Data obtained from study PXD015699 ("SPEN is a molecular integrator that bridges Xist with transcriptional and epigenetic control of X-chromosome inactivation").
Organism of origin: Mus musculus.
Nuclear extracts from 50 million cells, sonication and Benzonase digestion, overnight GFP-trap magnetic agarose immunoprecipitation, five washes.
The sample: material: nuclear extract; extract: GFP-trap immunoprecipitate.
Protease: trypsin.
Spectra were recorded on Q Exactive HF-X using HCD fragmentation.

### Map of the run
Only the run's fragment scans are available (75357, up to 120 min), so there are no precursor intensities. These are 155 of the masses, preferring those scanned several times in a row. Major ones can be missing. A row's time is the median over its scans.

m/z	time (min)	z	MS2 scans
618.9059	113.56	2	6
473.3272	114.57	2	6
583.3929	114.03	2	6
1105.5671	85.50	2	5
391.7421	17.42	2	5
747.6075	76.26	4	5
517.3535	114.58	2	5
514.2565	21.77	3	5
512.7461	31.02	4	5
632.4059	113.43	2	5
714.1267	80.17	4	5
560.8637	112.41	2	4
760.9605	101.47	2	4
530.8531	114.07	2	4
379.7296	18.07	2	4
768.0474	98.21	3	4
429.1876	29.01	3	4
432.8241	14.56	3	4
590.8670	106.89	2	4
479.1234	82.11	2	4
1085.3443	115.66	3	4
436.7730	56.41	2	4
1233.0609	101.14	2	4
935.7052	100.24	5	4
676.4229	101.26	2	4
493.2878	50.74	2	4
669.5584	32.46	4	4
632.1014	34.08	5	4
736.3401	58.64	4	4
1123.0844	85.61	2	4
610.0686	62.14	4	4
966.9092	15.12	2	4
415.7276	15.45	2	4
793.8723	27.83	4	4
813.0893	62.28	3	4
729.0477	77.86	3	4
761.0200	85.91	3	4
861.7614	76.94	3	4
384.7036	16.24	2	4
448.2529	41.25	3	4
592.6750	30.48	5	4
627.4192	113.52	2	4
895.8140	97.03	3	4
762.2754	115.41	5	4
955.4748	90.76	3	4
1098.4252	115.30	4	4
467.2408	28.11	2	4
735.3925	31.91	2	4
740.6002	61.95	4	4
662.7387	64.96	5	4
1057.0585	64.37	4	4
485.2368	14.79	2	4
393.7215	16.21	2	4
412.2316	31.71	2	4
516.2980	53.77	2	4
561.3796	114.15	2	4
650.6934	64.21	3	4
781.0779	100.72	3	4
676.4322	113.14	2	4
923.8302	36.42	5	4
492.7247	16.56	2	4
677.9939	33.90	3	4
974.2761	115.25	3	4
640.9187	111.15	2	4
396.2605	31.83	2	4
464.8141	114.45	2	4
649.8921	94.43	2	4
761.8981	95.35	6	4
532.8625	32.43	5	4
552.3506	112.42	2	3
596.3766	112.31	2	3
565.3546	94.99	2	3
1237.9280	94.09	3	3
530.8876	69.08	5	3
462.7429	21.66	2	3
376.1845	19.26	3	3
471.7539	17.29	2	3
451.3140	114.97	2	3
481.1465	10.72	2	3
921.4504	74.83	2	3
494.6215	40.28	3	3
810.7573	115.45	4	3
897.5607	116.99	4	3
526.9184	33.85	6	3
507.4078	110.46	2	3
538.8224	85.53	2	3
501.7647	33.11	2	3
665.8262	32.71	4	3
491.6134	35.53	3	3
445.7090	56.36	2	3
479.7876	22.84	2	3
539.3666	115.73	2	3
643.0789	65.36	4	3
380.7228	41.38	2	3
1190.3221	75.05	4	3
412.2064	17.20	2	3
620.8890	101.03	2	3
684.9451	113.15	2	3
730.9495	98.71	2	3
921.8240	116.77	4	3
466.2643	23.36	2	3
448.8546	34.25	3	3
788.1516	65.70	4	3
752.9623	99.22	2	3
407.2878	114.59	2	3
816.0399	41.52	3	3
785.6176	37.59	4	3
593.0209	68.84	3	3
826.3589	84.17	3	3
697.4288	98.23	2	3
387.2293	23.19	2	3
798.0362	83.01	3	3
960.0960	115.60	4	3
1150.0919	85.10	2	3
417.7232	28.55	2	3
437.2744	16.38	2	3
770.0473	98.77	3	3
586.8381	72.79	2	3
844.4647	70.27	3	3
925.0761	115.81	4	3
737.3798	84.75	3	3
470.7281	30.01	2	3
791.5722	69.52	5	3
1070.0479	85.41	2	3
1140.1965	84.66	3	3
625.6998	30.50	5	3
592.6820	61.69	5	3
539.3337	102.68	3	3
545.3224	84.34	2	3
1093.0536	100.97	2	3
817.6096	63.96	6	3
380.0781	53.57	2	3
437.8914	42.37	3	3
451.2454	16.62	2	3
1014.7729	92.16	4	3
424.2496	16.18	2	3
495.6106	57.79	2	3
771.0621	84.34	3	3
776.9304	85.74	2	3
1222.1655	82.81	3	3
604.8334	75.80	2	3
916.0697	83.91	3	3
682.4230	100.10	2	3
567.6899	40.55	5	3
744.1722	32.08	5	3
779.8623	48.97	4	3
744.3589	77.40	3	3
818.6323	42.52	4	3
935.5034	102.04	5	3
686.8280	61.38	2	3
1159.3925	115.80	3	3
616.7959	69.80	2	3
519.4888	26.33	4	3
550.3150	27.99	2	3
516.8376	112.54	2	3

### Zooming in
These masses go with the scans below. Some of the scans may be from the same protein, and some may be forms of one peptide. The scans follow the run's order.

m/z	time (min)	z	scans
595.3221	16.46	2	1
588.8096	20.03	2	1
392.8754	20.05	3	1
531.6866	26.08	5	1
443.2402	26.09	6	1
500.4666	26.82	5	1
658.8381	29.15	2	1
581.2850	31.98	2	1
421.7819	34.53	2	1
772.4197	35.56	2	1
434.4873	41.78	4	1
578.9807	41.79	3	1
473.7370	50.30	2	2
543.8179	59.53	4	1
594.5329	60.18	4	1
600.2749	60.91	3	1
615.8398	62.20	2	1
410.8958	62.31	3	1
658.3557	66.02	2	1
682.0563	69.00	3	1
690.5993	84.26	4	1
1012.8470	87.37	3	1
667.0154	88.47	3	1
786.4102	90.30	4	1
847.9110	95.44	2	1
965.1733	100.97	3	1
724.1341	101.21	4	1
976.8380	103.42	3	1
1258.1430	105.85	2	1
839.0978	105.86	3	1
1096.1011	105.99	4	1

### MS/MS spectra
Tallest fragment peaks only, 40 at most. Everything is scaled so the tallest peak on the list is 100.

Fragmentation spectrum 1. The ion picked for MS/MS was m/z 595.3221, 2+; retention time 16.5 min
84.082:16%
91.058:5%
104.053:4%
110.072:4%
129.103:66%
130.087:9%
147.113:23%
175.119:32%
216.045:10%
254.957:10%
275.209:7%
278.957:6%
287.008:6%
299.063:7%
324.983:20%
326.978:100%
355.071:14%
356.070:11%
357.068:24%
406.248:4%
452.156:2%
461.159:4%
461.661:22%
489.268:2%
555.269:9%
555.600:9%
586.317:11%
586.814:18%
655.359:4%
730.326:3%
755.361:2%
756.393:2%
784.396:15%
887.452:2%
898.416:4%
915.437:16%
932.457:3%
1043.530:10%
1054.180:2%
Explained peaks: 147.113 = y1 +K, 275.209 = y2 +K, 406.248 = y3 +M, 655.359 = b5, 784.396 = b6 +E, 915.437 = b7 +M, 1043.530 = b8 +K, 129.103 = y1-H2O, 130.087 = y1-NH3, 898.416 = b7-NH3, 586.317 = precursor-H2O^2+, 586.814 = precursor-NH3^2+, 84.082 = Imm-K-NH3, 104.053 = Imm-M
Best hit: QIRQEEMKK
Confidence: 0.99
From: Kinesin-like protein KIF20A (Kif20a, P97329)

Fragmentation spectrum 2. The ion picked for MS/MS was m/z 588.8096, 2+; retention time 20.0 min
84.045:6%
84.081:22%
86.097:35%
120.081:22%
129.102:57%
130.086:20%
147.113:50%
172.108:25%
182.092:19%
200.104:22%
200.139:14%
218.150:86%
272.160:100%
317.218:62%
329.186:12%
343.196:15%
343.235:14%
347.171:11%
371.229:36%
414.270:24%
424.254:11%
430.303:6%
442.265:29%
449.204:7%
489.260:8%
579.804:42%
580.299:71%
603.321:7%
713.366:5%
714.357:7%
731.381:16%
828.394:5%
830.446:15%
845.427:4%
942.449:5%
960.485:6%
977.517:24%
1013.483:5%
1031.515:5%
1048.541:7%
Explained peaks: 147.113 = y1 +K, 218.150 = y2 +A, 603.321 = y5 +RDN, 731.381 = y6 +Q, 830.446 = y7 +V, 977.517 = y8 +F, 489.260 = y8^2+, 200.104 = b2 +QA, 347.171 = b3 +F, 845.427 = b7, 129.102 = y1-H2O, 130.086 = y1-NH3, 200.139 = y2-H2O, 714.357 = y6-NH3, 960.485 = y8-NH3, 182.092 = b2-H2O, 828.394 = b7-NH3, 942.449 = b8-NH3, 1013.483 = b9-NH3, 172.108 = a2, 579.804 = precursor-H2O^2+, 580.299 = precursor-NH3^2+, 84.045 = Imm-Q-NH3, 84.081 = Imm-K-NH3, 120.081 = Imm-F
Best hit: QAFVQRDNAK
Confidence: 0.99
From: Electrogenic aspartate/glutamate antiporter SLC25A13, mitochondrial (Slc25a13, Q9QXX4)

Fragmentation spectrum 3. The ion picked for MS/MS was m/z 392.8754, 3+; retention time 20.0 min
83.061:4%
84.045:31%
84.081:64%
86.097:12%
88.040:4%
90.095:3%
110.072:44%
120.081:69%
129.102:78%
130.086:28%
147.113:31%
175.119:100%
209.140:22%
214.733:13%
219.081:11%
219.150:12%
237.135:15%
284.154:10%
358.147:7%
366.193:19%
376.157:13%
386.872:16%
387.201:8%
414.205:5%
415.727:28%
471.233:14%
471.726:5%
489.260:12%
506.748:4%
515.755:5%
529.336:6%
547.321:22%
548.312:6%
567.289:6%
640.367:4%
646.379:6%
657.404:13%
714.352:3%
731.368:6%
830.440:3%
Same neutral mass as scan 2, in a different charge state and at about the same time. The peaks in common include that scan's y1, y7 and y8^2+.
Explained peaks: 147.113 = y1 +K, 366.193 = y6^2+, 830.440 = y7 +V, 415.727 = y7^2+, 489.260 = y8^2+ +F, 515.755 = b9^2+, 129.102 = y1-H2O, 130.086 = y1-NH3, 714.352 = y6-NH3, 471.233 = b8-H2O^2+, 471.726 = b8-NH3^2+, 506.748 = b9-H2O^2+, 386.872 = precursor-H2O^3+, 387.201 = precursor-NH3^3+, 84.045 = Imm-Q-NH3, 84.081 = Imm-K-NH3, 88.040 = Imm-D, 120.081 = Imm-F
Best hit: QAFVQRDNAK
Confidence: 0.90
From: Electrogenic aspartate/glutamate antiporter SLC25A13, mitochondrial (Slc25a13, Q9QXX4)

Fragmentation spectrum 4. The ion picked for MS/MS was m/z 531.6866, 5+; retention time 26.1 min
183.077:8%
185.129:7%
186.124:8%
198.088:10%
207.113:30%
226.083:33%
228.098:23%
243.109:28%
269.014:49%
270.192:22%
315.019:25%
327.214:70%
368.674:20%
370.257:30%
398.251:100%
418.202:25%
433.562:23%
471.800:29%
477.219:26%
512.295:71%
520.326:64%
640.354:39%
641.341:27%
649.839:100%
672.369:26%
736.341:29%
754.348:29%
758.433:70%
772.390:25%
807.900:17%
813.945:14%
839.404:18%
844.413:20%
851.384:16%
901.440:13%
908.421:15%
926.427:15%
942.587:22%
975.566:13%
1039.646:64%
Explained peaks: 942.587 = y8, 471.800 = y8^2+, 1039.646 = y9 +P, 520.326 = y9^2+, 758.433 = y13^2+, 270.192 = b2 +RL, 327.214 = b3 +G, 398.251 = b4 +A, 512.295 = b5 +N, 640.354 = b6 +Q, 813.945 = y14-NH3^2+, 370.257 = a4, 186.124 = int. GK, 243.109 = int. NQ, 477.219 = int. QPNH
Best hit: RLGANQENQQPNHQPPGKKPFLR
Confidence: 0.90
From: Kinesin-like protein KIF20A (Kif20a, P97329)

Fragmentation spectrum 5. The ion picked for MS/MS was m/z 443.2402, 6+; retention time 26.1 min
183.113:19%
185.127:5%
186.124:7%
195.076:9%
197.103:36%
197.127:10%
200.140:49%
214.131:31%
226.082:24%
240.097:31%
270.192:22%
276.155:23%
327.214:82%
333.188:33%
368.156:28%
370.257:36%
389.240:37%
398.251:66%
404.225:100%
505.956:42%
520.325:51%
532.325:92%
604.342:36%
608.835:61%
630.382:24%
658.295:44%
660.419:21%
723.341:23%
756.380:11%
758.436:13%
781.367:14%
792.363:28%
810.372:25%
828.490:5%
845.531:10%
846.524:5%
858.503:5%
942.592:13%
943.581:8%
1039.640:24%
The same neutral mass as scan 4, at another charge and at about the same time. Recurring here: scan 4's b2, b3, b4, y8, y9, y9^2+ and y13^2+.
Explained peaks: 532.325 = y4, 660.419 = y5 +K, 845.531 = y7 +GK, 942.592 = y8 +P, 1039.640 = y9 +P, 520.325 = y9^2+, 758.436 = y13^2+, 505.956 = y13^3+, 270.192 = b2 +RL, 327.214 = b3 +G, 398.251 = b4 +A, 370.257 = a4
Best hit: RLGANQENQQPNHQPPGKKPFLR
Confidence: 0.90
From: Kinesin-like protein KIF20A (Kif20a, P97329)

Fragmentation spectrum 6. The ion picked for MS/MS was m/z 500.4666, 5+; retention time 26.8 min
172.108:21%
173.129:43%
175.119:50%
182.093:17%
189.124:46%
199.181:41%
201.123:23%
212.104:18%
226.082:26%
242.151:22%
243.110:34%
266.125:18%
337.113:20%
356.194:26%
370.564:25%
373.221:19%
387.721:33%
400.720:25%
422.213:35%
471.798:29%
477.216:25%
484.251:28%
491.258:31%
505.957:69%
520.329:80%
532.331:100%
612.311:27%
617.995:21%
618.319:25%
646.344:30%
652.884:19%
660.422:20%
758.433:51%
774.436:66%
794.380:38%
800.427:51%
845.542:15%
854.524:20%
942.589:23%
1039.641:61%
Compared with scan 4, this peptide measures about 156.10 Da lighter. Recurring here: that scan's y8, y8^2+, y9, y9^2+ and y13^2+. Moved by the same mass: that scan's b4 to 242.151 (b3 here), b5 to 356.194 (b4 here), b6 to 484.251 (b5 here).
Explained peaks: 175.119 = y1 +R, 532.331 = y4 +PFL, 660.422 = y5 +K, 845.542 = y7 +GK, 942.589 = y8 +P, 471.798 = y8^2+, 1039.641 = y9 +P, 520.329 = y9^2+, 652.884 = y11^2+ +HQ, 758.433 = y13^2+ +PN, 505.957 = y13^3+, 242.151 = b3 +LGA, 356.194 = b4 +N, 484.251 = b5 +Q, 212.104 = int. PN, 243.110 = int. NQ, 266.125 = int. HQ
Best hit: LGANQENQQPNHQPPGKKPFLR
Confidence: 0.99
From: Kinesin-like protein KIF20A (Kif20a, P97329)

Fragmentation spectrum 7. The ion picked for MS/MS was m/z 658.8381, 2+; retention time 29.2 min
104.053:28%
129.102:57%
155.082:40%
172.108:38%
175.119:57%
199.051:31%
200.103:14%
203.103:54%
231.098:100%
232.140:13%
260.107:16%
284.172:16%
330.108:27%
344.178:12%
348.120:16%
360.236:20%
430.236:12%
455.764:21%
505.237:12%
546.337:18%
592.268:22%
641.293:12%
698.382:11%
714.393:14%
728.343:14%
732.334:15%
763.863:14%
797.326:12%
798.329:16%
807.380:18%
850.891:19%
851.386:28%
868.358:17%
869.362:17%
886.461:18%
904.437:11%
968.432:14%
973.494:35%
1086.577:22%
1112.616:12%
Explained peaks: 284.172 = y2 +HK, 698.382 = y6, 886.461 = y8 +ST, 973.494 = y9 +S, 1086.577 = y10 +L, 231.098 = b2 +TE, 344.178 = b3 +L, 129.102 = y1-H2O, 203.103 = a2
Best hit: TELSSTTAELHK
Confidence: 0.90
From: Kinesin-like protein KIF20A (Kif20a, P97329)

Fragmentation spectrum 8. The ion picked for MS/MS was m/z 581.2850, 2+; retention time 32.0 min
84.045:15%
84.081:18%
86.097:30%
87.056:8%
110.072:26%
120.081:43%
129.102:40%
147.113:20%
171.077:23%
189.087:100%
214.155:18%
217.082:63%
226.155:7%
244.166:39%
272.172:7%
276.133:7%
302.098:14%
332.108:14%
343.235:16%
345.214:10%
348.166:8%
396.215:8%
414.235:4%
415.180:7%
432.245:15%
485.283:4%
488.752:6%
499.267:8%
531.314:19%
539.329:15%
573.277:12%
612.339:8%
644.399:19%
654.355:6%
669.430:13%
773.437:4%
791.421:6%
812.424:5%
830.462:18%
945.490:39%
Explained peaks: 147.113 = y1 +K, 244.166 = y2 +P, 345.214 = y3 +T, 432.245 = y4 +S, 531.314 = y5 +V, 644.399 = y6 +I, 773.437 = y7 +E, 830.462 = y8 +G, 945.490 = y9 +D, 217.082 = b2 +SE, 332.108 = b3 +D, 129.102 = y1-H2O, 226.155 = y2-H2O, 414.235 = y4-H2O, 189.087 = a2, 302.098 = int. EDG, 415.180 = int. DGEI, 84.045 = Imm-E-H2O, 84.081 = Imm-K-NH3, 86.097 = Imm-L/I
Best hit: SEDGEIVSTPK
Confidence: 0.99
From: Nuclear pore complex protein Nup160 (Nup160, Q9Z0W3)

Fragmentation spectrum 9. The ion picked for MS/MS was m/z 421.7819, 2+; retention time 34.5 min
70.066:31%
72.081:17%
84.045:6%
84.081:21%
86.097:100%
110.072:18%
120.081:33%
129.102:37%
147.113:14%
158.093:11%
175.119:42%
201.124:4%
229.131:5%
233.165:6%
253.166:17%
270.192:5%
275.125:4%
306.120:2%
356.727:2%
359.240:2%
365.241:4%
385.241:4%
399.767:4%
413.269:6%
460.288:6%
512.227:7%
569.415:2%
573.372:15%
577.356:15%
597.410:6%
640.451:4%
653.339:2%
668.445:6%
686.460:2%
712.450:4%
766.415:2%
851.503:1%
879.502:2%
Explained peaks: 175.119 = y1 +R, 359.240 = y3 +LA, 460.288 = y4 +T, 573.372 = y5 +L, 365.241 = y6^2+ +R, 270.192 = b2 +IR, 597.410 = b5 +LTL, 668.445 = b6 +A, 158.093 = y1-NH3, 229.131 = y2-NH3, 712.450 = y6-NH3, 356.727 = y6-NH3^2+, 253.166 = b2-NH3, 569.415 = a5, 640.451 = a6, 413.269 = precursor-NH3^2+, 86.097 = Imm-L/I
Best hit: IRLTLAR
Confidence: 0.99
From: Nuclear pore complex protein Nup160 (Nup160, Q9Z0W3)

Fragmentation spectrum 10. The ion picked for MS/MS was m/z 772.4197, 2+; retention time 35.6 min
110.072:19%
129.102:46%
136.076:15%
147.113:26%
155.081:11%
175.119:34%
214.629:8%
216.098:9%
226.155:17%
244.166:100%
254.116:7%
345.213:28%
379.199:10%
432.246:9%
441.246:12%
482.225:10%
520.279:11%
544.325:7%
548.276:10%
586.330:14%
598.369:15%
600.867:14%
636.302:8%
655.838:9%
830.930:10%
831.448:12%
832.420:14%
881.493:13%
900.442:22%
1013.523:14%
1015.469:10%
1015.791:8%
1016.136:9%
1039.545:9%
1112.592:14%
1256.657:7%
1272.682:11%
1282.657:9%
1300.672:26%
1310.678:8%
Against scan 8, the neutral mass is about 382.27 Da heavier. Recurring here: scan 8's y1, y2, y3 and y4.
Explained peaks: 147.113 = y1 +K, 244.166 = y2 +P, 345.213 = y3 +T, 432.246 = y4 +S, 900.442 = b8, 1013.523 = b9 +I, 1112.592 = b10 +V, 1300.672 = b12 +ST, 129.102 = y1-H2O, 226.155 = y2-H2O, 1282.657 = b12-H2O, 1272.682 = a12
Best hit: LIRSEDGEIVSTPK
Confidence: 0.90
From: Nuclear pore complex protein Nup160 (Nup160, Q9Z0W3)

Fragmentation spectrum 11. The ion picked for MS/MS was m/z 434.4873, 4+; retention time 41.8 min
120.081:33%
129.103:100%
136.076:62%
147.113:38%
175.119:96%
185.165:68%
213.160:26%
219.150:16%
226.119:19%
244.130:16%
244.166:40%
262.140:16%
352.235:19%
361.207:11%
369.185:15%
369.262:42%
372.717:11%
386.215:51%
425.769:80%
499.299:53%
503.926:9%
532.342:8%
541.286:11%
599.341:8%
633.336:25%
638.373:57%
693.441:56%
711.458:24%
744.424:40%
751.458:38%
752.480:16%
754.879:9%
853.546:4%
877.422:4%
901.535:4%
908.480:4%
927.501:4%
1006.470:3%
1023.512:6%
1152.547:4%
Explained peaks: 147.113 = y1 +K, 262.140 = y2 +D, 361.207 = y3 +V, 908.480 = y7, 1023.512 = y8 +D, 1152.547 = y9 +E, 754.879 = y12^2+ +DKL, 541.286 = y13^3+ +L, 129.103 = y1-H2O, 244.130 = y2-H2O, 599.341 = y5-H2O, 1006.470 = y8-NH3, 136.076 = Imm-Y
Best hit: ILDKLEDYQQKVDK
Confidence: 0.99
From: Nuclear pore complex protein Nup160 (Nup160, Q9Z0W3)

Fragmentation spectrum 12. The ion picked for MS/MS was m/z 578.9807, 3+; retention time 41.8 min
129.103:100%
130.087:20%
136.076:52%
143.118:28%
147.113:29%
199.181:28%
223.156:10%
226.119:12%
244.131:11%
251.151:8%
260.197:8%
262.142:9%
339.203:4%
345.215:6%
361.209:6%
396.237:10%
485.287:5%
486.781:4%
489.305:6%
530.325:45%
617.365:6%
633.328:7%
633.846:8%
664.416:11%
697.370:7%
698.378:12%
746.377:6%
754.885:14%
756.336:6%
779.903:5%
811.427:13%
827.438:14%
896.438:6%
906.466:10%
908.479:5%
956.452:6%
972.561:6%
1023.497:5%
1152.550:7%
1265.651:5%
Same neutral mass as scan 11, in a different charge state and at about the same time. Recurring here: that scan's y1, y2, y3, y7, y8, y9 and y12^2+.
Explained peaks: 147.113 = y1 +K, 262.142 = y2 +D, 361.209 = y3 +V, 489.305 = y4 +K, 617.365 = y5 +Q, 908.479 = y7 +YQ, 1023.497 = y8 +D, 1152.550 = y9 +E, 1265.651 = y10 +L, 633.328 = y10^2+, 697.370 = y11^2+ +K, 754.885 = y12^2+ +D, 811.427 = y13^2+ +L, 827.438 = b7, 129.103 = y1-H2O, 130.087 = y1-NH3, 244.131 = y2-H2O, 746.377 = y12-NH3^2+, 199.181 = a2, 136.076 = Imm-Y
Best hit: ILDKLEDYQQKVDK
Confidence: 0.99
From: Nuclear pore complex protein Nup160 (Nup160, Q9Z0W3)

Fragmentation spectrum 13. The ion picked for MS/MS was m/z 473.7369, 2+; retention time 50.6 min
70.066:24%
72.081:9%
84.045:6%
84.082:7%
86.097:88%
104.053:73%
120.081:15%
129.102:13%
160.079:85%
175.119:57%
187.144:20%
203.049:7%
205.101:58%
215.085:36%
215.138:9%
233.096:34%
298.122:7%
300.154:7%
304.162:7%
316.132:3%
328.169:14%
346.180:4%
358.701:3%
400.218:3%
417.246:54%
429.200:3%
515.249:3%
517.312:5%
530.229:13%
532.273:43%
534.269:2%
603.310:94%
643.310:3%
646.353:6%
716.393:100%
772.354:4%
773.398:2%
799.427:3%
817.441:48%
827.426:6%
Explained peaks: 175.119 = y1 +R, 304.162 = y2 +E, 417.246 = y3 +I, 532.273 = y4 +D, 603.310 = y5 +A, 716.393 = y6 +L, 358.701 = y6^2+, 799.427 = y7 +T(-h2o), 400.218 = y7^2+, 530.229 = b5, 643.310 = b6 +I, 772.354 = b7 +E, 515.249 = y4-NH3, 300.154 = int. LAD, 429.200 = int. ADIE, 84.045 = Imm-E-H2O, 86.097 = Imm-L/I, 104.053 = Imm-M
Best hit: M(ox)T(-h2o)LADIER
Confidence: 0.90
From: Electrogenic aspartate/glutamate antiporter SLC25A13, mitochondrial (Slc25a13, Q9QXX4)

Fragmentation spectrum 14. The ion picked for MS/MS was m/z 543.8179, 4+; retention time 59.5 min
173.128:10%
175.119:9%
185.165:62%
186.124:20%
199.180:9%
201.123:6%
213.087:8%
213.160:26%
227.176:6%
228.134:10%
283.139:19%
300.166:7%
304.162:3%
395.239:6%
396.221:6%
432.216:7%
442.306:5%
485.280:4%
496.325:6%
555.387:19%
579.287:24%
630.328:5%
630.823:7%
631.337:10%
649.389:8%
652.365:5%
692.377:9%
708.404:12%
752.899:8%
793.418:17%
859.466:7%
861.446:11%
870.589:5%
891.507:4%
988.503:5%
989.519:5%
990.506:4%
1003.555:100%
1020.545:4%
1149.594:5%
Explained peaks: 649.389 = y6, 891.507 = y8 +EL, 1020.545 = y9 +E, 1149.594 = y10 +E, 752.899 = y14^2+, 442.306 = b4, 555.387 = b5 +L, 630.328 = y11-H2O^2+, 630.823 = y11-NH3^2+
Best hit: KLSLLIGGLQEEELSTSVKK
Confidence: 0.90
From: Kinesin-like protein KIF20A (Kif20a, P97329)

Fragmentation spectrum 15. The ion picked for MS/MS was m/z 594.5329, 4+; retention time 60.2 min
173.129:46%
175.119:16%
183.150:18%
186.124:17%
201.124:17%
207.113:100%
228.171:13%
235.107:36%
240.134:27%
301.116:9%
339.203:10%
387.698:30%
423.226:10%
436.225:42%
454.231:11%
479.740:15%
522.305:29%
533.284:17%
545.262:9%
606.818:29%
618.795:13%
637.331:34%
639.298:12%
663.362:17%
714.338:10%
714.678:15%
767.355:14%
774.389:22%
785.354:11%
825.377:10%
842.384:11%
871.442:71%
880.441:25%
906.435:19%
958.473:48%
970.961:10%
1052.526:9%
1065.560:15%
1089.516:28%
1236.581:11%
Explained peaks: 175.119 = y1 +R, 522.305 = y4 +FVT, 637.331 = y5 +D, 774.389 = y6 +H, 387.698 = y6^2+, 871.442 = y7 +P, 436.225 = y7^2+, 958.473 = y8 +S, 479.740 = y8^2+, 1089.516 = y9 +M, 545.262 = y9^2+, 1236.581 = y10 +F, 618.795 = y10^2+, 785.354 = y13^2+ +GEF, 842.384 = y14^2+ +N, 906.435 = y15^2+ +K, 970.961 = y16^2+ +E, 714.338 = y18^3+ +SI, 235.107 = b2 +YA, 207.113 = a2, 173.129 = int. SI-CO, 201.124 = int. SI, 301.116 = int. NGE, 714.678 = y18^3+ 13C
Best hit: YASIEKNGEFFMSPHDFVTR
Confidence: 0.99
From: Electrogenic aspartate/glutamate antiporter SLC25A13, mitochondrial (Slc25a13, Q9QXX4)
Apparently also in the isolation window: VKPLQDQNELFGKIQTDFEK (4+), giving 228.171 = b2, 423.226 = y3, 639.298 = y5, 767.355 = y6, 880.441 = y7, 1065.560 = y9

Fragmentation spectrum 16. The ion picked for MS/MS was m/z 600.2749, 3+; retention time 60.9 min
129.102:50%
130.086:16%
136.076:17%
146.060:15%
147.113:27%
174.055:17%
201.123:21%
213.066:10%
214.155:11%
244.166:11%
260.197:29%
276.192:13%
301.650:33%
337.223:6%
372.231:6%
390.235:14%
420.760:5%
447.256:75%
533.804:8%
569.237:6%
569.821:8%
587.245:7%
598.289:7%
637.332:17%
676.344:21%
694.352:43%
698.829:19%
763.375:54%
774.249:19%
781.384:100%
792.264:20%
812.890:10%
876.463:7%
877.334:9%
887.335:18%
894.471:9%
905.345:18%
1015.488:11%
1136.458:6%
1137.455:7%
Explained peaks: none
Best hit: not identified

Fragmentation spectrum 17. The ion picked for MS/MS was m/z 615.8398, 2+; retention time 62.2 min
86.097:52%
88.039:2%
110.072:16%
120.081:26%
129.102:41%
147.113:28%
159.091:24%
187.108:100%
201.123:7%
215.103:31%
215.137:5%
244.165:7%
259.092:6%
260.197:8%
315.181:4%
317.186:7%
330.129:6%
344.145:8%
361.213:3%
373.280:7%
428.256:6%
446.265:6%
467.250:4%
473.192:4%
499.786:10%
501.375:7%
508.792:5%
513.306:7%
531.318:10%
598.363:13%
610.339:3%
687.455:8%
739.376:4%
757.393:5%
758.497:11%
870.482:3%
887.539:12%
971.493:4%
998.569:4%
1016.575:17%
Explained peaks: 147.113 = y1 +K, 260.197 = y2 +L, 373.280 = y3 +L, 501.375 = y4 +K, 687.455 = y5 +W, 758.497 = y6 +A, 887.539 = y7 +E, 1016.575 = y8 +E, 508.792 = y8^2+, 215.103 = b2 +DV, 344.145 = b3 +E, 473.192 = b4 +E, 971.493 = b8, 129.102 = y1-H2O, 998.569 = y8-H2O, 499.786 = y8-H2O^2+, 88.039 = a1, 187.108 = a2, 259.092 = int. EE, 315.181 = int. WK, 330.129 = int. EEA, 86.097 = Imm-L/I, 159.091 = Imm-W
Best hit: DVEEAWKLLK
Confidence: 0.99
From: Kinesin-like protein KIF20A (Kif20a, P97329)

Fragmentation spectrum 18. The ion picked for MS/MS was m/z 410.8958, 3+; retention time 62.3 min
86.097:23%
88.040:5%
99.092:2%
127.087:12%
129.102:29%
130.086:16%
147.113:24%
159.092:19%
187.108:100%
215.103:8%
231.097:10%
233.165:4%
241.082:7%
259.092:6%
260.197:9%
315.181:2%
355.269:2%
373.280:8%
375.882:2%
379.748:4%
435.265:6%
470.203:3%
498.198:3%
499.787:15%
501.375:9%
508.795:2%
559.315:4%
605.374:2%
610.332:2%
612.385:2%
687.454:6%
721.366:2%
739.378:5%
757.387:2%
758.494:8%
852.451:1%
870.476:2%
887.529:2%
Same neutral mass as scan 17, at another charge and at about the same time. The peaks in common include that scan's y1, y2, y3, y4, y5, y6, y7 and y8^2+.
Explained peaks: 147.113 = y1 +K, 260.197 = y2 +L, 373.280 = y3 +L, 501.375 = y4 +K, 687.454 = y5 +W, 758.494 = y6 +A, 379.748 = y6^2+, 887.529 = y7 +E, 508.795 = y8^2+ +E, 215.103 = b2 +DV, 129.102 = y1-H2O, 130.086 = y1-NH3, 355.269 = y3-H2O, 435.265 = y7-H2O^2+, 499.787 = y8-H2O^2+, 88.040 = a1, 187.108 = a2, 231.097 = int. EE-CO, 241.082 = int. EE-H2O, 259.092 = int. EE, 315.181 = int. WK, 86.097 = Imm-L/I, 159.092 = Imm-W
Best hit: DVEEAWKLLK
Confidence: 0.99
From: Kinesin-like protein KIF20A (Kif20a, P97329)

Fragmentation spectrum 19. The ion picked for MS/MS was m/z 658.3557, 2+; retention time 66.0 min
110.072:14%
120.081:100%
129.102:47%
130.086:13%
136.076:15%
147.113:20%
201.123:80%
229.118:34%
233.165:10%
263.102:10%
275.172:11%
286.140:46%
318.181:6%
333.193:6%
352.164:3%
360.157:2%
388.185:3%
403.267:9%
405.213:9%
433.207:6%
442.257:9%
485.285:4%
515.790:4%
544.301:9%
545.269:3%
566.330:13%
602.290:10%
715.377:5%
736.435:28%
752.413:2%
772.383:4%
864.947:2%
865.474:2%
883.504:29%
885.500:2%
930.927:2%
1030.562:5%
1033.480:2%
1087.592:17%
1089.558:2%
Explained peaks: 147.113 = y1 +K, 275.172 = y3 +GA, 403.267 = y4 +K, 566.330 = y5 +Y, 736.435 = y7 +GI, 883.504 = y8 +F, 442.257 = y8^2+, 515.790 = y9^2+ +F, 1087.592 = y10 +G, 544.301 = y10^2+, 229.118 = b2 +DL, 286.140 = b3 +G, 433.207 = b4 +F, 129.102 = y1-H2O, 130.086 = y1-NH3, 201.123 = a2, 405.213 = a4, 318.181 = int. LGF, 352.164 = int. GFF, 120.081 = Imm-F, 136.076 = Imm-Y
Best hit: DLGFFGIYKGAK
Confidence: 0.99
From: Electrogenic aspartate/glutamate antiporter SLC25A13, mitochondrial (Slc25a13, Q9QXX4)

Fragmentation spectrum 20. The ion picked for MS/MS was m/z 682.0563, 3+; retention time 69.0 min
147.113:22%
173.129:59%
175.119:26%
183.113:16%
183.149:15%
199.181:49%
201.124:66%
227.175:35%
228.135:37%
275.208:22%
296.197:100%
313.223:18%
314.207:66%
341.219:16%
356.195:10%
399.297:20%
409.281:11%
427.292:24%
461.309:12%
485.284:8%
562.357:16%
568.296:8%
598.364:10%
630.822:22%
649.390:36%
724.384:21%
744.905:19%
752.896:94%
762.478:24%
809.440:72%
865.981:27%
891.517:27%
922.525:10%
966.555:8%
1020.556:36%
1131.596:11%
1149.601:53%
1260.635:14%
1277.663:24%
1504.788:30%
Compared with scan 14, the neutral mass is about 128.10 Da lighter. Shared peaks include that scan's y6, y8, y9, y10 and y14^2+. Moved by the same mass: scan 14's b4 to 314.207 (b3 here), b5 to 427.292 (b4 here).
Explained peaks: 147.113 = y1 +K, 275.208 = y2 +K, 461.309 = y4 +SV, 562.357 = y5 +T, 649.390 = y6 +S, 762.478 = y7 +L, 891.517 = y8 +E, 1020.556 = y9 +E, 1149.601 = y10 +E, 1277.663 = y11 +Q, 724.384 = y13^2+ +GL, 1504.788 = y14 +G, 752.896 = y14^2+, 809.440 = y15^2+ +I, 865.981 = y16^2+ +L, 922.525 = y17^2+ +L, 201.124 = b2 +LS, 314.207 = b3 +L, 427.292 = b4 +L, 1131.596 = y10-H2O, 1260.635 = y11-NH3, 630.822 = y11-NH3^2+, 183.113 = b2-H2O, 296.197 = b3-H2O, 409.281 = b4-H2O, 173.129 = a2, 399.297 = a4, 199.181 = int. LL-CO, 227.175 = int. LL, 228.135 = int. IGG, 341.219 = int. LIGG, 356.195 = int. GGLQ
Best hit: LSLLIGGLQEEELSTSVKK
Confidence: 0.99
From: Kinesin-like protein KIF20A (Kif20a, P97329)

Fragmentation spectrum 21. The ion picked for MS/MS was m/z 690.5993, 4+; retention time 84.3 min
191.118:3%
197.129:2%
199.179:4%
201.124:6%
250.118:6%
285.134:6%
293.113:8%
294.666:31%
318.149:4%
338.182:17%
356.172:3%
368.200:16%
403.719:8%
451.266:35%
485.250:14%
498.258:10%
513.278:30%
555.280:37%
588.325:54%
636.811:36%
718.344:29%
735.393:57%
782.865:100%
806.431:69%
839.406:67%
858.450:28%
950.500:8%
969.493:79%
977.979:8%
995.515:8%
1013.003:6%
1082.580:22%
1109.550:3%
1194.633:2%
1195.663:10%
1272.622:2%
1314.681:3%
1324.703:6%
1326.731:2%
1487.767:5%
Explained peaks: 338.182 = y2 +YR, 451.266 = y3 +I, 588.325 = y4 +H, 294.666 = y4^2+, 735.393 = y5 +F, 368.200 = y5^2+, 806.431 = y6 +A, 403.719 = y6^2+, 969.493 = y7 +Y, 485.250 = y7^2+, 1082.580 = y8 +L, 1195.663 = y9 +L, 1324.703 = y10 +E, 1487.767 = y11 +Y, 513.278 = b5, 858.450 = b8 +LMT, 995.515 = b9 +H, 498.258 = b9^2+, 1109.550 = b10 +N, 555.280 = b10^2+, 1272.622 = b11 +Y, 636.811 = b11^2+, 718.344 = b12^2+ +Y, 782.865 = b13^2+ +E, 839.406 = b14^2+ +L, 1013.003 = b17^2+ +LYA, 191.118 = b4-NH3^2+, 285.134 = int. FH, 293.113 = int. YE, 356.172 = int. AFH
Best hit: ARAVDLMTHNYYELLYAFHIYR
Confidence: 0.99
From: Nuclear pore complex protein Nup160 (Nup160, Q9Z0W3)

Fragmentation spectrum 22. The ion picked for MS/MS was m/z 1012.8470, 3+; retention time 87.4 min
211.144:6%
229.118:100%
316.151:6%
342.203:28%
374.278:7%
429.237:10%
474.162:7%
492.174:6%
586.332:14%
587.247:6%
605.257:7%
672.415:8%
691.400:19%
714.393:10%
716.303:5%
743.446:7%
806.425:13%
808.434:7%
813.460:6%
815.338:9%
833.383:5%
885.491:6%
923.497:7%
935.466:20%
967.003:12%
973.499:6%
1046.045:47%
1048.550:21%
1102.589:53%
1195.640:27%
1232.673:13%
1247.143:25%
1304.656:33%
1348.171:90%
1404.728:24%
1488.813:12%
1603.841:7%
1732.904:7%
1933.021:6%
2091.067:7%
Explained peaks: 374.278 = y3 +KVK, 691.400 = y6 +TSE, 806.425 = y7 +D, 935.466 = y8 +E, 1048.550 = y9 +L, 1232.673 = y11 +AL, 1488.813 = y13 +KQ, 1603.841 = y14 +D, 1732.904 = y15 +E, 923.497 = y16^2+ +L, 1933.021 = y17 +S, 967.003 = y17^2+, 2091.067 = y19 +SA, 1046.045 = y19^2+, 1102.589 = y20^2+ +I, 1195.640 = y22^2+ +SV, 1247.143 = y23^2+ +C, 1348.171 = y25^2+ +SD, 1404.728 = y26^2+ +L, 229.118 = b2 +DL, 342.203 = b3 +L, 429.237 = b4 +S, 833.383 = b8, 1304.656 = b13, 716.303 = b7-H2O, 316.151 = int. LSD
Best hit: DLLSDCSVISASLEDKQALLEDTSEKVK
Confidence: 0.99
From: Kinesin-like protein KIF20A (Kif20a, P97329)

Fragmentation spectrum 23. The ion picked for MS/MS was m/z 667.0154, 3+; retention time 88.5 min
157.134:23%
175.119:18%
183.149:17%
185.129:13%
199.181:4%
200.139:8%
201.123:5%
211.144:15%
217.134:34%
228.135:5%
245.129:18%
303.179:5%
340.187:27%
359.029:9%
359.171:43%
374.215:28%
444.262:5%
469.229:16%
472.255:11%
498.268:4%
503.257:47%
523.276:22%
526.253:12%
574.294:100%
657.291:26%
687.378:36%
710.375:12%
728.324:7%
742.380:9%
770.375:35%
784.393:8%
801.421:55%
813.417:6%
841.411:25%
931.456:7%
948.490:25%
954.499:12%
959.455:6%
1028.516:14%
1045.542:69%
Explained peaks: 175.119 = y1 +R, 303.179 = y2 +Q, 374.215 = y3 +A, 503.257 = y4 +E, 574.294 = y5 +A, 687.378 = y6 +L, 801.421 = y7 +N, 948.490 = y8 +F, 1045.542 = y9 +P, 523.276 = y9^2+, 185.129 = b2 +IA, 710.375 = b7, 841.411 = b8 +M, 954.499 = b9 +L, 784.393 = y7-NH3, 931.456 = y8-NH3, 1028.516 = y9-NH3, 157.134 = a2, 813.417 = a8, 183.149 = int. PL-CO, 200.139 = int. NL-CO, 211.144 = int. PL, 217.134 = int. PF-CO, 228.135 = int. NL, 245.129 = int. PF, 340.187 = int. PLE, 359.171 = int. PFN, 469.229 = int. PLEE, 472.255 = int. LPFN, 526.253 = int. PLEEG, 657.291 = int. PLEEGM
Best hit: IAPLEEGMLPFNLAEAQR
Confidence: 0.99
From: Electrogenic aspartate/glutamate antiporter SLC25A13, mitochondrial (Slc25a13, Q9QXX4)

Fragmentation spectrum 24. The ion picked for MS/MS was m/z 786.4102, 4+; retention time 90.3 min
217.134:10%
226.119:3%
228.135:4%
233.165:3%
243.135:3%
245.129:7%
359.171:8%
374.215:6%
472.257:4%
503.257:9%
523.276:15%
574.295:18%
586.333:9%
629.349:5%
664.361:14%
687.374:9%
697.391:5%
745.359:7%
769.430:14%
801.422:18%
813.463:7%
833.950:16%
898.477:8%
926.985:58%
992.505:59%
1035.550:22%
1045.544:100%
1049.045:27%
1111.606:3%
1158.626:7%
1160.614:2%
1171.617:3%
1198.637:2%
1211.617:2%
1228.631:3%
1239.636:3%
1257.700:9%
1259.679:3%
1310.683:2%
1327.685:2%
Explained peaks: 374.215 = y3 +AQR, 503.257 = y4 +E, 574.295 = y5 +A, 687.374 = y6 +L, 801.422 = y7 +N, 1045.544 = y9 +PF, 523.276 = y9^2+, 1158.626 = y10 +L, 745.359 = b7, 664.361 = b12^2+, 769.430 = b14^2+ +PL, 833.950 = b15^2+ +E, 898.477 = b16^2+ +E, 926.985 = b17^2+ +G, 992.505 = b18^2+ +M, 1049.045 = b19^2+ +L, 1310.683 = b12-NH3, 217.134 = int. PF-CO, 228.135 = int. NL, 243.135 = int. IE, 245.129 = int. PF, 359.171 = int. PFN, 472.257 = int. LPFN
Best hit: GRMTLADIERIAPLEEGMLPFNLAEAQR via the M+1 peak
Confidence: 0.90
From: Electrogenic aspartate/glutamate antiporter SLC25A13, mitochondrial (Slc25a13, Q9QXX4)

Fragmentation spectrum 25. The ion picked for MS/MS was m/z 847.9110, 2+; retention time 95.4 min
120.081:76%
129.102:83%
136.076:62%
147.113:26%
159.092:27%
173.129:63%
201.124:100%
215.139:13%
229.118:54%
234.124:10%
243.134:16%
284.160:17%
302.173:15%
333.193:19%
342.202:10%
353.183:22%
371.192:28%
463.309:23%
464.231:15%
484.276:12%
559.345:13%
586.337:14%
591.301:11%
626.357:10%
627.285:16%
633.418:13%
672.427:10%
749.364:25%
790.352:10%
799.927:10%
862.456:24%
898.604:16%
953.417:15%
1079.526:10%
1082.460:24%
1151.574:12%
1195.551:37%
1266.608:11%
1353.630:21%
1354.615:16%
Relative to scan 22, the neutral mass is about 1341.71 Da lighter. The peaks in common include scan 22's b2 and b3. Moved by the same mass: that scan's y17 to 591.301 (y5 here), y19 to 749.364 (y7 here).
Explained peaks: 147.113 = y1 +K, 591.301 = y5, 749.364 = y7 +SA, 862.456 = y8 +I, 1151.574 = y11 +CSV, 1266.608 = y12 +D, 1353.630 = y13 +S, 229.118 = b2 +DL, 342.202 = b3 +L, 129.102 = y1-H2O, 201.124 = a2
Best hit: DLLSDCSVISASLEDK
Confidence: 0.99
From: Kinesin-like protein KIF20A (Kif20a, P97329)

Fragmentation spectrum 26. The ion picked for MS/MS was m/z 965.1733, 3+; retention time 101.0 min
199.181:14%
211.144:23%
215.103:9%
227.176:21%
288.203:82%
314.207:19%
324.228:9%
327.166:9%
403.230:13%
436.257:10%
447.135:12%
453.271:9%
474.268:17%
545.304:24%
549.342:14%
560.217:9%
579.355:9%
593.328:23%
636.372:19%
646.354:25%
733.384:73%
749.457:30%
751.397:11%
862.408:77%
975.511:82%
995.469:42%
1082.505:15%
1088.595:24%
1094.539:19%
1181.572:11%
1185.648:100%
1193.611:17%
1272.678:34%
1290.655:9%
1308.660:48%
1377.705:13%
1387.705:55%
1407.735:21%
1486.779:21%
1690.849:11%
Explained peaks: 288.203 = y2 +LR, 403.230 = y3 +D, 474.268 = y4 +A, 545.304 = y5 +A, 646.354 = y6 +T, 733.384 = y7 +S, 975.511 = y9 +LE, 1088.595 = y10 +I, 1185.648 = y11 +P, 593.328 = y11^2+, 1272.678 = y12 +S, 1387.705 = y13 +D, 1486.779 = y14 +V, 1193.611 = y23^2+, 1290.655 = y25^2+ +PP, 227.176 = b2 +IL, 314.207 = b3 +S, 579.355 = b6 +PPA, 636.372 = b7 +G, 749.457 = b8 +L, 1308.660 = b13, 1407.735 = b14 +V, 1690.849 = b17-H2O, 199.181 = a2, 211.144 = int. PI, 215.103 = int. DV, 324.228 = int. PIL, 436.257 = int. PPAGL, 447.135 = int. SDED, 453.271 = int. PILE, 549.342 = int. PPAGLL
Best hit: ILSPPAGLLSDEDVVDSPILESTAADLR
Confidence: 0.99
From: Kinesin-like protein KIF20A (Kif20a, P97329)

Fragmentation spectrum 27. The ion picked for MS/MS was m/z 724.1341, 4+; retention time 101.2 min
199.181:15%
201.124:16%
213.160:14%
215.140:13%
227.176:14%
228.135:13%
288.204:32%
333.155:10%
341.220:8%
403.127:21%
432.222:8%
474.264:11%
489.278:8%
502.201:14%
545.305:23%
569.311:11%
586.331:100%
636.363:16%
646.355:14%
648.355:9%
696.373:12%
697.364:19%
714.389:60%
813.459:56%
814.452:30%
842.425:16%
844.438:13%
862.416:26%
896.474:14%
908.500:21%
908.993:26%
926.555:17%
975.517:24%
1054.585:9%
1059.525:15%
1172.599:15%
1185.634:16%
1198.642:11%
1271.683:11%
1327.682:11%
Same neutral mass as scan 26, in a different charge state and at about the same time. Shared peaks include scan 26's b2, b7, y2, y4, y5, y6, y9 and y11.
Explained peaks: 288.204 = y2 +LR, 474.264 = y4 +AD, 545.305 = y5 +A, 646.355 = y6 +T, 862.416 = y8 +ES, 975.517 = y9 +L, 1185.634 = y11 +PI, 227.176 = b2 +IL, 636.363 = b7, 842.425 = y16-NH3^2+, 199.181 = a2
Best hit: ILSPPAGLLSDEDVVDSPILESTAADLR
Confidence: 0.90
From: Kinesin-like protein KIF20A (Kif20a, P97329)

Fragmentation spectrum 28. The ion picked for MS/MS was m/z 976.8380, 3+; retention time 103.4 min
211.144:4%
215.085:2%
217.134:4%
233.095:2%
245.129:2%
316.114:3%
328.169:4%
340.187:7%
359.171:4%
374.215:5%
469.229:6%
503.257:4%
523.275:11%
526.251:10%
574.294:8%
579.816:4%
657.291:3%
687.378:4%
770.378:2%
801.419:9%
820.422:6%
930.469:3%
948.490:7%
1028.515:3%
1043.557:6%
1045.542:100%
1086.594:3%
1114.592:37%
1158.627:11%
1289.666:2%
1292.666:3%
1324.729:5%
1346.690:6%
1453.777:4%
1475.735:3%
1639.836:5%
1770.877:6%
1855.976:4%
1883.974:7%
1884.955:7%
Against scan 23, this peptide measures about 929.47 Da heavier. The peaks in common include that scan's y3, y4, y5, y6, y7, y8, y9 and y9^2+. Moved by the same mass: scan 23's b2 to 1114.592 (b10 here), b7 to 1639.836 (b15 here), b8 to 1770.877 (b16 here), b9 to 1883.974 (b17 here).
Explained peaks: 374.215 = y3 +AQR, 503.257 = y4 +E, 574.294 = y5 +A, 687.378 = y6 +L, 801.419 = y7 +N, 948.490 = y8 +F, 1045.542 = y9 +P, 523.275 = y9^2+, 1158.627 = y10 +L, 579.816 = y10^2+, 1289.666 = y11 +M, 1346.690 = y12 +G, 1475.735 = y13 +E, 233.095 = b2 +MT, 930.469 = b8, 1043.557 = b9 +I, 1114.592 = b10 +A, 1324.729 = b12 +PL, 1453.777 = b13 +E, 1639.836 = b15 +EG, 820.422 = b15^2+, 1770.877 = b16 +M, 1883.974 = b17 +L, 1028.515 = y9-NH3, 215.085 = b2-H2O, 328.169 = b3-H2O, 1086.594 = a10, 1855.976 = a17, 211.144 = int. PL, 217.134 = int. PF-CO, 245.129 = int. PF, 316.114 = int. EEG, 340.187 = int. PLE, 359.171 = int. PFN, 469.229 = int. PLEE, 526.251 = int. PLEEG, 657.291 = int. PLEEGM
Best hit: MTLADIERIAPLEEGMLPFNLAEAQR
Confidence: 0.99
From: Electrogenic aspartate/glutamate antiporter SLC25A13, mitochondrial (Slc25a13, Q9QXX4)

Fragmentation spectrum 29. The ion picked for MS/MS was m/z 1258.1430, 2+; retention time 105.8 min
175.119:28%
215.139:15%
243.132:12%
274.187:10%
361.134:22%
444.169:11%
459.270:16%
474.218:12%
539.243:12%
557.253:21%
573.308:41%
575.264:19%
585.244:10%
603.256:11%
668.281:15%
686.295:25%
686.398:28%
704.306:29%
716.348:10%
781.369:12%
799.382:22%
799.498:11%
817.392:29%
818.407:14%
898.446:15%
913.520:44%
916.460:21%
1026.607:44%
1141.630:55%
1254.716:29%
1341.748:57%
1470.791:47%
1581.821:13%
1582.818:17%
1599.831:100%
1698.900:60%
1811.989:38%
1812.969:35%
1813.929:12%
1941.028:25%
Explained peaks: 175.119 = y1 +R, 274.187 = y2 +V, 459.270 = y4 +NA, 573.308 = y5 +N, 686.398 = y6 +L, 913.520 = y8 +NL, 1026.607 = y9 +L, 1141.630 = y10 +D, 1254.716 = y11 +L, 1341.748 = y12 +S, 1470.791 = y13 +E, 1599.831 = y14 +E, 1698.900 = y15 +V, 1811.989 = y16 +L, 1941.028 = y17 +E, 361.134 = b4, 575.264 = b6 +TL, 704.306 = b7 +E, 817.392 = b8 +L, 916.460 = b9 +V, 1581.821 = y14-H2O, 1582.818 = y14-NH3, 444.169 = b5-H2O, 557.253 = b6-H2O, 686.295 = b7-H2O, 799.382 = b8-H2O, 898.446 = b9-H2O, 215.139 = int. TL, 243.132 = int. LE
Best hit: TSGDTLELVEESLDLNLLNNAVR
Confidence: 0.99
From: Nuclear pore complex protein Nup160 (Nup160, Q9Z0W3)

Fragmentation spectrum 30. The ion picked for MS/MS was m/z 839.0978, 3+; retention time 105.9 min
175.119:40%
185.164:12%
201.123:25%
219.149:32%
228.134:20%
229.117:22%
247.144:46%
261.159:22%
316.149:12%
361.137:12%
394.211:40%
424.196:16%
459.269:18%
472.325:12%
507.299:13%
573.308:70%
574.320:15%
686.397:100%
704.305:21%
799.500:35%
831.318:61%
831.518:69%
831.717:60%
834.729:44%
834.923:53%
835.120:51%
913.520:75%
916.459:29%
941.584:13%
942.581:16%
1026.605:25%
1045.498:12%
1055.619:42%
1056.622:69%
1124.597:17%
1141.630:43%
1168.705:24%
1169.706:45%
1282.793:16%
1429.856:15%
Same neutral mass as scan 29, at another charge and at about the same time. The peaks in common include scan 29's b9, y1, y4, y5, y6, y8, y9 and y10.
Explained peaks: 175.119 = y1 +R, 459.269 = y4 +NAV, 573.308 = y5 +N, 686.397 = y6 +L, 913.520 = y8 +NL, 1026.605 = y9 +L, 1141.630 = y10 +D, 361.137 = b4, 704.305 = b7 +TLE, 916.459 = b9 +LV, 1045.498 = b10 +E, 1124.597 = y10-NH3, 316.149 = int. SLD
Best hit: TSGDTLELVEESLDLNLLNNAVR
Confidence: 0.99
From: Nuclear pore complex protein Nup160 (Nup160, Q9Z0W3)

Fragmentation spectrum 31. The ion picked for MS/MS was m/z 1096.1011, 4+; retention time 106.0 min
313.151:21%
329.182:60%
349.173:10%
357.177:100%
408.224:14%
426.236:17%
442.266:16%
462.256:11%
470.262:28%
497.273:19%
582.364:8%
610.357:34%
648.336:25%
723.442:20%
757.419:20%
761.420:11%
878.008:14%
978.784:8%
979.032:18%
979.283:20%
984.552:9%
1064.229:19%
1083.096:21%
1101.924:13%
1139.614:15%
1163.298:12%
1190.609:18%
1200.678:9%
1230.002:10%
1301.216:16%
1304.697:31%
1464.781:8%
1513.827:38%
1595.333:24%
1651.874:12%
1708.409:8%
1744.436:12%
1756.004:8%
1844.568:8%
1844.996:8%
Explained peaks: 349.173 = y3 +DSK, 462.256 = y4 +L, 648.336 = y5 +W, 761.420 = y6 +I, 1190.609 = y10, 1513.827 = y13 +PLL, 757.419 = y13^2+, 878.008 = y15^2+ +LK, 1083.096 = y19^2+, 1464.781 = y26^2+, 1200.678 = y32^3+, 357.177 = b4, 470.262 = b5 +L, 329.182 = a4, 442.266 = a5, 313.151 = int. PQS, 426.236 = int. LPQS, 497.273 = int. PQSLA, 610.357 = int. PQSLAL
Best hit: DAGILPQSLALIFNSLQGQLHPTPDLKPLLSNEVIWLDSK
Confidence: 0.90
From: Kinesin-like protein KIF20A (Kif20a, P97329)

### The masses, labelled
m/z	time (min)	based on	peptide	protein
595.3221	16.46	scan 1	QIRQEEMKK	Kif20a
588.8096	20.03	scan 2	QAFVQRDNAK	Slc25a13
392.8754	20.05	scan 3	QAFVQRDNAK	Slc25a13
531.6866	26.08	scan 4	RLGANQENQQPNHQPPGKKPFLR	Kif20a
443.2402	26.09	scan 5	RLGANQENQQPNHQPPGKKPFLR	Kif20a
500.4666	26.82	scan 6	LGANQENQQPNHQPPGKKPFLR	Kif20a
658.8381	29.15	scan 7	TELSSTTAELHK	Kif20a
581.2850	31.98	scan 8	SEDGEIVSTPK	Nup160
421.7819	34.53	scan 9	IRLTLAR	Nup160
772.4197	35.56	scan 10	LIRSEDGEIVSTPK	Nup160
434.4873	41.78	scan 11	ILDKLEDYQQKVDK	Nup160
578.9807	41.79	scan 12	ILDKLEDYQQKVDK	Nup160
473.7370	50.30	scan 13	M(ox)T(-h2o)LADIER	Slc25a13
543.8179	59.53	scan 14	KLSLLIGGLQEEELSTSVKK	Kif20a
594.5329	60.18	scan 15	YASIEKNGEFFMSPHDFVTR	Slc25a13
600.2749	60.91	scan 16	unlabelled	-
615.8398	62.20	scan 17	DVEEAWKLLK	Kif20a
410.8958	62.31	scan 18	DVEEAWKLLK	Kif20a
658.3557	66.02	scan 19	DLGFFGIYKGAK	Slc25a13
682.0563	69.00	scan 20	LSLLIGGLQEEELSTSVKK	Kif20a
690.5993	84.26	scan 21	ARAVDLMTHNYYELLYAFHIYR	Nup160
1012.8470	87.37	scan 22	DLLSDCSVISASLEDKQALLEDTSEKVK	Kif20a
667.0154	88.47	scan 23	IAPLEEGMLPFNLAEAQR	Slc25a13
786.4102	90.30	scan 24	GRMTLADIERIAPLEEGMLPFNLAEAQR via the M+1 peak	Slc25a13
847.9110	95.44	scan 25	DLLSDCSVISASLEDK	Kif20a
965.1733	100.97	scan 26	ILSPPAGLLSDEDVVDSPILESTAADLR	Kif20a
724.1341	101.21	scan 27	ILSPPAGLLSDEDVVDSPILESTAADLR	Kif20a
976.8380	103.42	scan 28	MTLADIERIAPLEEGMLPFNLAEAQR	Slc25a13
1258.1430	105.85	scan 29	TSGDTLELVEESLDLNLLNNAVR	Nup160
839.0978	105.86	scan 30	TSGDTLELVEESLDLNLLNNAVR	Nup160
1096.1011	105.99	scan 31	DAGILPQSLALIFNSLQGQLHPTPDLKPLLSNEVIWLDSK	Kif20a

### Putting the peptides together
- Scans 1, 4, 5, 6, 7, 14, 17, 18, 20, 22, 25, 26, 27 and 31: 11 peptides of Kinesin-like protein KIF20A (Kif20a, P97329). These scans cover residues 5-32, 38-65, 175-242, 350-359, 699-710 and 827-849 of its 887 residues.
- Scans 2, 3, 13, 15, 19, 23, 24 and 28: 7 peptides of Electrogenic aspartate/glutamate antiporter SLC25A13, mitochondrial (Slc25a13, Q9QXX4). These scans cover residues 24-43, 165-174, 283-310 and 477-488 of its 676 residues.
- Scans 8, 9, 10, 11, 12, 21, 29 and 30: 6 peptides of Nuclear pore complex protein Nup160 (Nup160, Q9Z0W3). These scans cover residues 73-95, 912-925, 1036-1057, 1158-1164 and 1378-1391 of its 1402 residues.